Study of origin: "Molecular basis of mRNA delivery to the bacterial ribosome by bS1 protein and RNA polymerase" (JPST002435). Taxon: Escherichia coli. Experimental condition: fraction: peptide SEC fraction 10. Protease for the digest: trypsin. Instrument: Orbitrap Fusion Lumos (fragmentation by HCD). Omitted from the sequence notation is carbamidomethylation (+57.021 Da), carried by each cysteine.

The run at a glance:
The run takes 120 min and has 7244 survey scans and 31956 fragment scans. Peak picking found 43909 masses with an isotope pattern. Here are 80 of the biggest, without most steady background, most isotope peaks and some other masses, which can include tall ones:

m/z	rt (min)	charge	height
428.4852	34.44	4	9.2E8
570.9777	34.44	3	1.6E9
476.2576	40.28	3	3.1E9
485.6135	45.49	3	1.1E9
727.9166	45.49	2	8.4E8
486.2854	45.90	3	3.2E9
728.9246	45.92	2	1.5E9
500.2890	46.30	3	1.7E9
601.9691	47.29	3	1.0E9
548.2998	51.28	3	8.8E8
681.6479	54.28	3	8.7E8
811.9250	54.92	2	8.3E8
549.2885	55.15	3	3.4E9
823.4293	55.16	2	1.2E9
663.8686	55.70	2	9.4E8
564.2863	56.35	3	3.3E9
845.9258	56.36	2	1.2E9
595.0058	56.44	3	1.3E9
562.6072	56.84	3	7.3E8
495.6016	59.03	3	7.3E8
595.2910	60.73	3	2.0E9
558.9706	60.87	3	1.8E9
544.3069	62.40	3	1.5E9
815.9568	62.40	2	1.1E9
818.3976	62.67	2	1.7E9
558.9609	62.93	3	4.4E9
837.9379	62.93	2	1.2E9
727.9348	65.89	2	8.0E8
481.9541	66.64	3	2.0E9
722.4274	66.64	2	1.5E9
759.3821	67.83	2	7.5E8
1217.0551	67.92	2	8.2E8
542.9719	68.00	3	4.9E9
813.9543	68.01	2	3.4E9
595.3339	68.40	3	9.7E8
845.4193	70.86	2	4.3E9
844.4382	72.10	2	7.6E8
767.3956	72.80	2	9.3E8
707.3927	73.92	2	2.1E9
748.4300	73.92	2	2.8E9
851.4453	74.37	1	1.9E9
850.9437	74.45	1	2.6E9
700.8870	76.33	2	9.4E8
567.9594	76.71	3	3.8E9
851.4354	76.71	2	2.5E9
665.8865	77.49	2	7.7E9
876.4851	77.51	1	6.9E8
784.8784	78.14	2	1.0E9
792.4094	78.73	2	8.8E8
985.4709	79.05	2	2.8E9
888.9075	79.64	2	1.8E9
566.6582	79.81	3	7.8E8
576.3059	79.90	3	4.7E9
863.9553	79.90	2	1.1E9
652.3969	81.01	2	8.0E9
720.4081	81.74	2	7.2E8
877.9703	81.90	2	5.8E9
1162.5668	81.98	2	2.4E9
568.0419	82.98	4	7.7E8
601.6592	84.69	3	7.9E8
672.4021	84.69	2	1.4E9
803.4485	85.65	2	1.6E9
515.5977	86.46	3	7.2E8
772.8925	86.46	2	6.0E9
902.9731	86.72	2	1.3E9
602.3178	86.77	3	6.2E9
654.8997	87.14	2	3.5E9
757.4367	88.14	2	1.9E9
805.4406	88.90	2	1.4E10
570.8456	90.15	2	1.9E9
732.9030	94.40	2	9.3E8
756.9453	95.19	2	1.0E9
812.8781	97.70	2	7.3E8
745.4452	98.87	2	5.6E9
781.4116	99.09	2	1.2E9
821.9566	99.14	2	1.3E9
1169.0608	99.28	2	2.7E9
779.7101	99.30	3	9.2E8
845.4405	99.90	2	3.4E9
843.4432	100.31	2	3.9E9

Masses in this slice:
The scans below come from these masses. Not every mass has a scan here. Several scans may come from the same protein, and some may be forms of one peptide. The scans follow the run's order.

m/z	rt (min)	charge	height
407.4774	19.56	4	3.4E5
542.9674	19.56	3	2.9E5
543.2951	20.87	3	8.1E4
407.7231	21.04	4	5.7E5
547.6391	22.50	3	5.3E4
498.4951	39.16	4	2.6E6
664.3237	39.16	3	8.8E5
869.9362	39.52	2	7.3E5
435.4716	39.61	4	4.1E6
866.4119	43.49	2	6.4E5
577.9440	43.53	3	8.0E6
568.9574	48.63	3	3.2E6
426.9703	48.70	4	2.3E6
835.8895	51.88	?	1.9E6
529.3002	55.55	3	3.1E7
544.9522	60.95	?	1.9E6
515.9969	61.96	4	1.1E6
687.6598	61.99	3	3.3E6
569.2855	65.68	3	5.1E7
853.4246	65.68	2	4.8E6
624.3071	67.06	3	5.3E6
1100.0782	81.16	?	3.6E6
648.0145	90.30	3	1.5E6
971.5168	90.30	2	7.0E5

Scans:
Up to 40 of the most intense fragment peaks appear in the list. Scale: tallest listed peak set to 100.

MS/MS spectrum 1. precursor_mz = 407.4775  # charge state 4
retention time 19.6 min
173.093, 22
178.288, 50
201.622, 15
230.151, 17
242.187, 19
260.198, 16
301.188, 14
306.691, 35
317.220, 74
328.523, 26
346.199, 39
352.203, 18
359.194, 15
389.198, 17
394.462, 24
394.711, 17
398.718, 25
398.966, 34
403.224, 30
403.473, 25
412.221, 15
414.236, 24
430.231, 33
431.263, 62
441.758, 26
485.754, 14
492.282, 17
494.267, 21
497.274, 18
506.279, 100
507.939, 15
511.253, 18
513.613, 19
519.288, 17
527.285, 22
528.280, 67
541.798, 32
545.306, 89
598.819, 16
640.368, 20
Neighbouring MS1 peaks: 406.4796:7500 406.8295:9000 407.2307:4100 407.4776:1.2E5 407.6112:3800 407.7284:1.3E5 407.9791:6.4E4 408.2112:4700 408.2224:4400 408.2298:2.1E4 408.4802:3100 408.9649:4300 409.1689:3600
Peak identities:
ion	m/z
b2	173.093
int. TK	230.151
y2-H2O	242.187
y2	260.198
b3	301.188
y3	317.220
int. TKE	359.194
precursor-NH3++++	403.224
precursor-NH3++++ M+1	403.473
b4-H2O	412.221
y4-NH3	414.236
b4	430.231
y4	431.263
b8++	441.758
y9-NH3++	485.754
y9++	494.267
b9-H2O++	497.274
b9++	506.279
y14+++	519.288
b5	527.285
y5-NH3	528.280
b10++	541.798
y5	545.306
b11++	598.819
b6	640.368
Possible peptides:
1. ATKEPIKNEANNGLK (prob. 0.99)
Protein: Peptidyl-prolyl cis-trans isomerase B (ppiB, P23869)

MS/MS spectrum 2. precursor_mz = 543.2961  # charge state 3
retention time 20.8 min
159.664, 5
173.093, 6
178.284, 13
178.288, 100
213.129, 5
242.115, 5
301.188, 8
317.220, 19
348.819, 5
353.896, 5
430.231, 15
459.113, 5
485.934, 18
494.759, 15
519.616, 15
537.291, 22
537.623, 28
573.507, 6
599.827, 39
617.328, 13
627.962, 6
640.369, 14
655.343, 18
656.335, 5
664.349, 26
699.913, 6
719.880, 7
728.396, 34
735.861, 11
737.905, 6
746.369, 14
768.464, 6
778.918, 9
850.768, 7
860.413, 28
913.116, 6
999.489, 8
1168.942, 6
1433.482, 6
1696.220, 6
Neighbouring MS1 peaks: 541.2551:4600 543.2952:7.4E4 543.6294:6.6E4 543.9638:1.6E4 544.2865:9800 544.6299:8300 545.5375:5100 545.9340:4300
Relative to scan 1, the neutral mass is about 0.99 Da heavier. The peaks in common include that scan's b2, b3, b4, b6 and y3. Shifted by that mass, divided by the ion's charge: scan 1's y9++ to 494.759, y14+++ to 519.616.
Peak identities:
ion	m/z
b2	173.093
b3	301.188
y3	317.220
b4	430.231
y13+++	485.934
y9++	494.759
y14+++	519.616
precursor-H2O+++	537.291
precursor-NH3+++	537.623
y11++	599.827
y6	617.328
b6	640.369
y12-H2O++	655.343
b12++	656.335
y12++	664.349
y13-NH3++	719.880
y13++	728.396
y7	746.369
b7	768.464
y14++	778.918
y8	860.413
Possible peptides:
1. ATKEPIKNEANN(deam)GLK (prob. 0.95)
Protein: Peptidyl-prolyl cis-trans isomerase B (ppiB, P23869)

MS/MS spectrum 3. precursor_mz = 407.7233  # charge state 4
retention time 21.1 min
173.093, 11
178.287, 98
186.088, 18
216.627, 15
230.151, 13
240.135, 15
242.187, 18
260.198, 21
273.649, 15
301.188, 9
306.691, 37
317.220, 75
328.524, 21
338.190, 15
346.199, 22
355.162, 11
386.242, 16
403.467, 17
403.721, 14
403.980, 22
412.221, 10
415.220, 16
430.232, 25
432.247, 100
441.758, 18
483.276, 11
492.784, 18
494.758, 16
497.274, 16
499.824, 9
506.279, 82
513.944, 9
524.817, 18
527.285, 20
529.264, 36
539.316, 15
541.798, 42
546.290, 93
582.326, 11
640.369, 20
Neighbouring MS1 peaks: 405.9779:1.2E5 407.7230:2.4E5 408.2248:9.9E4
The same neutral mass as scan 2, in a different charge state and at about the same time. The peaks in common include scan 2's b2, b3, b4, b6, y3 and y9++.
Peak identities:
ion	m/z
b2	173.093
int. AN	186.088
y4++	216.627
int. TK	230.151
y2-H2O	242.187
y2	260.198
y5++	273.649
b3	301.188
y3	317.220
precursor-NH3++++	403.467
precursor-NH3++++ M+1	403.721
b4-H2O	412.221
y4-NH3	415.220
b4	430.232
y4	432.247
b8++	441.758
y9++	494.758
b9-H2O++	497.274
b9++	506.279
b5	527.285
y5-NH3	529.264
b10++	541.798
y5	546.290
int. PIKNE	582.326
b6	640.369
Possible peptides:
1. ATKEPIKNEANN(deam)GLK (prob. 0.98)
Protein: Peptidyl-prolyl cis-trans isomerase B (ppiB, P23869)

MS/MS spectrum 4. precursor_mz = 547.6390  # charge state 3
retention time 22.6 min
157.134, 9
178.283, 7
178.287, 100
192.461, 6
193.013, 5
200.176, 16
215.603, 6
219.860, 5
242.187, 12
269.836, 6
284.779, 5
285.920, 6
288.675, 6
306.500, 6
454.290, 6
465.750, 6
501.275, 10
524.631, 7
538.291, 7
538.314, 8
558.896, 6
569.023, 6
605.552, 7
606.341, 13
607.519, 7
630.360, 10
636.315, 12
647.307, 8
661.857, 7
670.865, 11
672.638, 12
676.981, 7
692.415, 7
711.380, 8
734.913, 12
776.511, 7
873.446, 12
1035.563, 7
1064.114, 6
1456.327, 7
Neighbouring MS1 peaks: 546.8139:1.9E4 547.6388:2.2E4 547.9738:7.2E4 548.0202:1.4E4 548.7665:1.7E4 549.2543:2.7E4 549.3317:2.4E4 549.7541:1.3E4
Peak identities: none made
Possible peptides: no reliable match

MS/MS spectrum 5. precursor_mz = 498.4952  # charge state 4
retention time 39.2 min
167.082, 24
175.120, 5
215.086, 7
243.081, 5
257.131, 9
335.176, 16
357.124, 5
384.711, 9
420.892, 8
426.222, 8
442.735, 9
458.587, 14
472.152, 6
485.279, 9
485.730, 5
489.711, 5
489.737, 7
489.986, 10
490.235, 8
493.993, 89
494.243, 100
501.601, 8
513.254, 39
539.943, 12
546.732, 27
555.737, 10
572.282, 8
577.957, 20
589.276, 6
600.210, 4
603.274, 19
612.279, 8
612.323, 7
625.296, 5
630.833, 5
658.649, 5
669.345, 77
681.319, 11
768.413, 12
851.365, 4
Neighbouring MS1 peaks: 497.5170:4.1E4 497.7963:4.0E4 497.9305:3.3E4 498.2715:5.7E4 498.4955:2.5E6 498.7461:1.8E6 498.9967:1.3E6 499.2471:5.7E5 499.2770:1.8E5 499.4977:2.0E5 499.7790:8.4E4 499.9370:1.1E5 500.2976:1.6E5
Peak identities:
ion	m/z
y1	175.120
b2-NH3	243.081
y4++	257.131
y6++	335.176
b3-NH3	357.124
y7++	384.711
y11+++	420.892
y3	426.222
y12+++	458.587
b4-NH3	472.152
b8-H2O++	489.711
precursor-H2O++++	493.993
precursor-NH3++++	494.243
y13+++	501.601
y4	513.254
y14+++	539.943
b9-H2O++	546.732
b9++	555.737
y15+++	577.957
b5-H2O	600.210
b10-H2O++	603.274
b10++	612.279
y5	612.323
y11++	630.833
y6	669.345
b12-H2O++	681.319
y7	768.413
Possible peptides:
1. QMNDEIHQNLVGVSNHR (prob. 0.99)
Protein: Pyruvate formate-lyase 1-activating enzyme (pflA, P0A9N6)

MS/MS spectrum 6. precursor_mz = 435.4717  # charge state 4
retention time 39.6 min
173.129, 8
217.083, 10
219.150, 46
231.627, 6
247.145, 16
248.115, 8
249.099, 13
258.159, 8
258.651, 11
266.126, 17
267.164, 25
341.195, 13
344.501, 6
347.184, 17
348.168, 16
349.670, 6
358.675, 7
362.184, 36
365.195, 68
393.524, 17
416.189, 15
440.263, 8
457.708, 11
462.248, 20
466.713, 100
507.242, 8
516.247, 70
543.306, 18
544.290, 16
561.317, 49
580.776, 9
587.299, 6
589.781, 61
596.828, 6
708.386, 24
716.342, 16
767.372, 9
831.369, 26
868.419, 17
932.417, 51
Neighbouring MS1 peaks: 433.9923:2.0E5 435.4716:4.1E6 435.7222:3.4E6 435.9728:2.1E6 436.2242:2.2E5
Peak identities:
ion	m/z
int. TD	217.083
int. VF-CO	219.150
b4++	231.627
int. VF	247.145
b2-H2O	248.115
b2-NH3	249.099
b2	266.126
y3	341.195
y9+++	344.501
b3-H2O	347.184
b3-NH3	348.168
y6-H2O++	349.670
y6++	358.675
b3	365.195
y10+++	393.524
y7++	416.189
y4	440.263
y8-H2O++	457.708
b4	462.248
y8++	466.713
y9-H2O++	507.242
y9++	516.247
b5-H2O	543.306
b5-NH3	544.290
b5	561.317
y10-H2O++	580.776
y5	587.299
y10++	589.781
b6	708.386
y6	716.342
y7-CH4SO	767.372
y7	831.369
y8-CH4SO	868.419
y8	932.417
Possible peptides:
1. QHVPVFVTDEM(ox)VGHK (prob. 0.99)
Protein: Small ribosomal subunit protein uS19 (rpsS, P0A7U5)

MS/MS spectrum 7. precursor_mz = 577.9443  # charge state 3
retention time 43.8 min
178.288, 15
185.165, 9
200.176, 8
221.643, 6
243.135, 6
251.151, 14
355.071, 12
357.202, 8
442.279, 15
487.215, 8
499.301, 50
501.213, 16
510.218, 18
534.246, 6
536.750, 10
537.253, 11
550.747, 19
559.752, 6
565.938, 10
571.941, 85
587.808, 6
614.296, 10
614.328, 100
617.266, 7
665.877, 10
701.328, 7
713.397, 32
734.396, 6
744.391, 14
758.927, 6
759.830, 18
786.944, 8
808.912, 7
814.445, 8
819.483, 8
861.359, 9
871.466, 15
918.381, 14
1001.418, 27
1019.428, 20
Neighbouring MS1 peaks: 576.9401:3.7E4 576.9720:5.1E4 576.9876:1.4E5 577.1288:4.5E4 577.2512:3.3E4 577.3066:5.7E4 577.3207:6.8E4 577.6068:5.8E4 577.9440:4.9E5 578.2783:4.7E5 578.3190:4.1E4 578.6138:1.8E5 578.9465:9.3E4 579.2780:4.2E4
Peak identities:
ion	m/z
y4++	221.643
b2	251.151
y7++	357.202
y4	442.279
y5	499.301
b9-H2O++	501.213
b9++	510.218
b10-H2O++	550.747
b10++	559.752
precursor-H2O+++	571.941
b5	614.296
y6	614.328
b11++	617.266
b6	701.328
y7	713.397
y8	814.445
b7	861.359
y9	871.466
b8	918.381
b9-H2O	1001.418
b9	1019.428
Possible peptides:
1. IHSFESCGTVDGPGIR (prob. 0.99)
Protein: Pyruvate formate-lyase 1-activating enzyme (pflA, P0A9N6)

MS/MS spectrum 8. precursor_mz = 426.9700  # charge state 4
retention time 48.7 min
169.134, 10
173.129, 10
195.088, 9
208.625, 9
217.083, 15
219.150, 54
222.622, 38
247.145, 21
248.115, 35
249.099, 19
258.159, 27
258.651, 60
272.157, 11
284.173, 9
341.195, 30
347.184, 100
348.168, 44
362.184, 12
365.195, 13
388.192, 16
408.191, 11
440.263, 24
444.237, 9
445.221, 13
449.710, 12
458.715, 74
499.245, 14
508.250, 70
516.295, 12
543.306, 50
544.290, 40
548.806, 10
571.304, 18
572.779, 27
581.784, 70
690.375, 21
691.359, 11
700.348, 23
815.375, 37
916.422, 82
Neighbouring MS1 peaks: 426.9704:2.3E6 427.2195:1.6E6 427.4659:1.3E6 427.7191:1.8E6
Peak identities: none made
Possible peptides: none found

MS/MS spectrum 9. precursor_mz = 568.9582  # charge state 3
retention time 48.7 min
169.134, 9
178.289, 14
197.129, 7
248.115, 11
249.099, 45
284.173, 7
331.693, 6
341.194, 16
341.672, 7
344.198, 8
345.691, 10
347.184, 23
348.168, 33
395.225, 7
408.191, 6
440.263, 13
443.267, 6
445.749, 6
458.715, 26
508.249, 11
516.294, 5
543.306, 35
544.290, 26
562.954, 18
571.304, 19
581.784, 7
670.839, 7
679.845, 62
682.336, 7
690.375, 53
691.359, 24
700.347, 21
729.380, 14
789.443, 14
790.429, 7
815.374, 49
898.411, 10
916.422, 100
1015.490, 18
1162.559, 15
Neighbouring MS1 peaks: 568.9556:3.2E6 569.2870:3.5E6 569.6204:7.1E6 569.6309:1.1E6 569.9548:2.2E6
Peak identities: none made
Possible peptides: none found

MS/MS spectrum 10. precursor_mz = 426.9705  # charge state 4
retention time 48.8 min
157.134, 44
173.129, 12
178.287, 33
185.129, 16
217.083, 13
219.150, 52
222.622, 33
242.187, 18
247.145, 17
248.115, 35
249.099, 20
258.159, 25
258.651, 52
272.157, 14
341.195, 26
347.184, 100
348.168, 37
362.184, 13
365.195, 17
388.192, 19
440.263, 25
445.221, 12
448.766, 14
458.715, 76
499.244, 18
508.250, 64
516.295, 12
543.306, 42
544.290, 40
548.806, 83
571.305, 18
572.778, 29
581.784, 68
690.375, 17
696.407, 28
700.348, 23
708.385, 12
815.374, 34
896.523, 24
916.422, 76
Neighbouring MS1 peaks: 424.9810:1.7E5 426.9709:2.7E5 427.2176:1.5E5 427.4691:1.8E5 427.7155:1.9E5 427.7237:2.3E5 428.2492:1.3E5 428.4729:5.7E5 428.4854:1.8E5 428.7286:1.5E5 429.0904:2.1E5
Peak identities: none made
Possible peptides: none found

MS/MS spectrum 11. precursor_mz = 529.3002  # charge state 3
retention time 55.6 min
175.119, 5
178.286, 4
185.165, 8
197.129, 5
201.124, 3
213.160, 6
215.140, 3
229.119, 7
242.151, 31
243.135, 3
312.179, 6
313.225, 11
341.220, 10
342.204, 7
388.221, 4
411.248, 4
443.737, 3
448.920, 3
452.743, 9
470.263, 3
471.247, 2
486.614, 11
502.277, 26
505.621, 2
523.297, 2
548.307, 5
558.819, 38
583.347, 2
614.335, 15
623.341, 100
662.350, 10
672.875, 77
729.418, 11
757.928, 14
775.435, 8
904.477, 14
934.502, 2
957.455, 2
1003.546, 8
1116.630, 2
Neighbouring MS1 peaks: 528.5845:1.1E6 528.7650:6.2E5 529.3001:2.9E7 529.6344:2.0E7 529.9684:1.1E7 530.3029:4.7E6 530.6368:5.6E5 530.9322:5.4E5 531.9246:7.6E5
Peak identities:
ion	m/z
y1	175.119
int. LV-CO	185.165
int. VE-CO	201.124
int. LV	213.160
int. EL-CO	215.140
int. VE	229.119
b3	242.151
int. EL	243.135
y2	312.179
a4	313.225
b4	341.220
int. LVE	342.204
y6++	388.221
y3	411.248
y7-H2O++	443.737
y11+++	448.920
y7++	452.743
b5	470.263
int. ELVE	471.247
y12+++	486.614
y8++	502.277
y13+++	505.621
precursor-H2O+++	523.297
y4	548.307
y9++	558.819
b6	583.347
y10-H2O++	614.335
y10++	623.341
y5	662.350
y11++	672.875
y12++	729.418
y13++	757.928
y6	775.435
y7	904.477
y8	1003.546
y9	1116.630
Possible peptides:
1. AGLVELVEINHVHR (prob. 0.99)
Protein: Spermidine N(1)-acetyltransferase (speG, P0A952)

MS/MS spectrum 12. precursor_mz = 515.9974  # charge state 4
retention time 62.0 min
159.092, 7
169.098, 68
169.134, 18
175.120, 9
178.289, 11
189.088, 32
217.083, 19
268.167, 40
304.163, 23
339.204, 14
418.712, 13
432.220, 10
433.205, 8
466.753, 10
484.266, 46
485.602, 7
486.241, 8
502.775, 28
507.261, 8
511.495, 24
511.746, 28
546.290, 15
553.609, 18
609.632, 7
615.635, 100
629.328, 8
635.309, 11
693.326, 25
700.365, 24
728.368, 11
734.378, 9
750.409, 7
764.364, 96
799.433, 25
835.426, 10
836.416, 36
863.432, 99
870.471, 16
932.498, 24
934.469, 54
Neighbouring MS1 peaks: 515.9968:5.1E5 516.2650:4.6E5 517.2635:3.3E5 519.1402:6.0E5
Peak identities:
ion	m/z
imm. W	159.092
a2	189.088
b2	217.083
precursor-H2O++++	511.495
precursor-NH3++++	511.746
y15+++	553.609
y16+++	615.635
y5	635.309
y6	734.378
y7	835.426
Possible peptides:
1. DTWDTHGGKEVTVEDLMK (prob. 0.90)
Protein: Pyruvate formate-lyase 1-activating enzyme (pflA, P0A9N6)

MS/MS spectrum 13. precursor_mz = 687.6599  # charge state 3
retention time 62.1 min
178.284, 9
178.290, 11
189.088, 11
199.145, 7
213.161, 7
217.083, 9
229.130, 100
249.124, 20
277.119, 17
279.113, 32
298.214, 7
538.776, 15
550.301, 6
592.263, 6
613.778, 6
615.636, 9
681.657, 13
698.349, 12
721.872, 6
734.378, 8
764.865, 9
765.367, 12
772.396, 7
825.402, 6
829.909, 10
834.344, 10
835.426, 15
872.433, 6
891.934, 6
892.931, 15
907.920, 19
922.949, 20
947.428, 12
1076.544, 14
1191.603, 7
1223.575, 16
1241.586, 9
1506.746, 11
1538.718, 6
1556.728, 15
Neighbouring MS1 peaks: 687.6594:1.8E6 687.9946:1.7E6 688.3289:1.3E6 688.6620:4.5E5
Same neutral mass as scan 12, in a different charge state and at about the same time. Recurring here: scan 12's b2, y6, y7 and y16+++.
Peak identities:
ion	m/z
a2	189.088
b2	217.083
b11++	613.778
y16+++	615.636
precursor-H2O+++	681.657
y13++	721.872
y6	734.378
y14++	772.396
y15++	829.909
y7	835.426
y16++	922.949
Possible peptides:
1. DTWDTHGGKEVTVEDLMK (prob. 0.90)
Protein: Pyruvate formate-lyase 1-activating enzyme (pflA, P0A9N6)

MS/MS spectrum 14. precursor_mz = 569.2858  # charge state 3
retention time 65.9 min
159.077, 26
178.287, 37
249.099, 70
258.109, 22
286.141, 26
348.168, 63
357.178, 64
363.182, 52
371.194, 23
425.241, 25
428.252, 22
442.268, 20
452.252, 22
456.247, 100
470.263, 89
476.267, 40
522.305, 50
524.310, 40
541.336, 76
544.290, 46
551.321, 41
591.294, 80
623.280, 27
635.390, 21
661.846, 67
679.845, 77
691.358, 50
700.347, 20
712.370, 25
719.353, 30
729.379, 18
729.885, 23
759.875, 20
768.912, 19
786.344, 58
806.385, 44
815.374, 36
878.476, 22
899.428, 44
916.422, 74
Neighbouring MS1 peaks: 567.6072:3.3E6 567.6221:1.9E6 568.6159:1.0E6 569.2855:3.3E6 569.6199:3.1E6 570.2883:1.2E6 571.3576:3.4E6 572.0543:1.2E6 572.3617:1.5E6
Peak identities:
ion	m/z
b2	249.099
b3	348.168
b5	544.290
y12++	679.845
b6	691.358
y6	700.347
y13++	729.379
y13++ M+1	729.885
y7	815.374
y8	916.422
Possible peptides:
1. (pyro)-QHVPVFVTDEMVGHK (prob. 0.99)
Protein: Small ribosomal subunit protein uS19 (rpsS, P0A7U5)
Likely interfering peptide: DAADHIYLSQDLGMR/3 at m/z 568.94, with b3 258.109, y3 363.182, y4 476.267, y5 591.294, b6 623.280, y6 719.353, b7 786.344, y7 806.385, b8 899.428

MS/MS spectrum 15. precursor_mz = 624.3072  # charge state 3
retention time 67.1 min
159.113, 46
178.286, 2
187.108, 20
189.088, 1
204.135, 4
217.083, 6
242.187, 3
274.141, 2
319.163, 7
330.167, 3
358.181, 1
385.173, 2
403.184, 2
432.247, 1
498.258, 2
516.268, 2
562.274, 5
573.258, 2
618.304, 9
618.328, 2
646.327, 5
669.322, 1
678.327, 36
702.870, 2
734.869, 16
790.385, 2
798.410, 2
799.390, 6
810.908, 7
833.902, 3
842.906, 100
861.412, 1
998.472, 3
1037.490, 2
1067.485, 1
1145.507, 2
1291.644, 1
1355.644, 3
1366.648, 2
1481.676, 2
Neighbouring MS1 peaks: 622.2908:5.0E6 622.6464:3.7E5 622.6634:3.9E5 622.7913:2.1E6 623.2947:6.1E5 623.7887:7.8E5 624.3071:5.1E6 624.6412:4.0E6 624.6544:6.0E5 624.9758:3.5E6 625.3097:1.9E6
Peak identities: none made
Possible peptides: none found

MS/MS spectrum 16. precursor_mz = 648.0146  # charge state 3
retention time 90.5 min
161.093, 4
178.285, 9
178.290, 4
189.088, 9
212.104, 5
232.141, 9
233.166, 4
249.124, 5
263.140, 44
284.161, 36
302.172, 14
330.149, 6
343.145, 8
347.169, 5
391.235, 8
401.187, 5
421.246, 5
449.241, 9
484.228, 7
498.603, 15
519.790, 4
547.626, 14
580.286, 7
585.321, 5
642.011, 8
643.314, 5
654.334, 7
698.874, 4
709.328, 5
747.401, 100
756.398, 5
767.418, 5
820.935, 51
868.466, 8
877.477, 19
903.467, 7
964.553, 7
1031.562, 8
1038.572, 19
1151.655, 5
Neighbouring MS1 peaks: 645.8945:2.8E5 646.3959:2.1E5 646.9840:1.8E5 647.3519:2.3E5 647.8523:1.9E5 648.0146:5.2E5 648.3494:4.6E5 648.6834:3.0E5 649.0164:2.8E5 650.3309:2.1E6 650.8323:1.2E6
Peak identities:
ion	m/z
a2	161.093
b2	189.088
int. PN	212.104
y2	232.141
b3-H2O	284.161
b3	302.172
int. PNM	343.145
y3	347.169
a4	421.246
b4	449.241
y4	484.228
y10++	519.790
y15+++	547.626
y16+++	585.321
precursor-H2O+++	642.011
b6-NH3	643.314
y6	654.334
y13++	698.874
y14++	747.401
y7	767.418
y15++	820.935
y8	868.466
y16++	877.477
y10	1038.572
y11	1151.655
Possible peptides:
1. STIFPNMIGLTIAVHN(deam)GR (prob. 0.99)
Protein: Small ribosomal subunit protein uS19 (rpsS, P0A7U5)

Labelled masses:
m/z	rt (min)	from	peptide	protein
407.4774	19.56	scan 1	ATKEPIKNEANNGLK	ppiB
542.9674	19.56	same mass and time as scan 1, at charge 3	ATKEPIKNEANNGLK	ppiB
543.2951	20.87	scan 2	ATKEPIKNEANN(deam)GLK	ppiB
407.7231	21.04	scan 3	ATKEPIKNEANN(deam)GLK	ppiB
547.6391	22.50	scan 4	unknown	-
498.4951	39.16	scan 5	QMNDEIHQNLVGVSNHR	pflA
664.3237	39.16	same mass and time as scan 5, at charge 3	QMNDEIHQNLVGVSNHR	pflA
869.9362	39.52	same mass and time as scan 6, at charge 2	QHVPVFVTDEM(ox)VGHK	rpsS
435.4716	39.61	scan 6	QHVPVFVTDEM(ox)VGHK	rpsS
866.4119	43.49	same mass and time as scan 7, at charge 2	IHSFESCGTVDGPGIR	pflA
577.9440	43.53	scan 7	IHSFESCGTVDGPGIR	pflA
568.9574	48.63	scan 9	unknown	-
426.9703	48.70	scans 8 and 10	unknown	-
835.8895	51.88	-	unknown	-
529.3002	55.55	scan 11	AGLVELVEINHVHR	speG
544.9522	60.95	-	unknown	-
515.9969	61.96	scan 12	DTWDTHGGKEVTVEDLMK	pflA
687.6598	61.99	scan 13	DTWDTHGGKEVTVEDLMK	pflA
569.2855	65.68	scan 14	(pyro)-QHVPVFVTDEMVGHK	rpsS
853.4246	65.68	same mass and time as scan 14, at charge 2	(pyro)-QHVPVFVTDEMVGHK	rpsS
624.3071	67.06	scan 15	unknown	-
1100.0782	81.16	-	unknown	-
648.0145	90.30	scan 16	STIFPNMIGLTIAVHN(deam)GR	rpsS
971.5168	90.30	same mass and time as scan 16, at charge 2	STIFPNMIGLTIAVHN(deam)GR	rpsS

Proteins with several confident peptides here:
- Scans 5, 7, 12 and 13: 3 peptides of Pyruvate formate-lyase 1-activating enzyme (pflA, P0A9N6). These scans cover residues 7-22, 41-58 and 133-149 of its 246 residues.
- Scans 6, 14 and 16: 2 peptides of Small ribosomal subunit protein uS19 (rpsS, P0A7U5). These scans cover residues 38-70 of its 92 residues.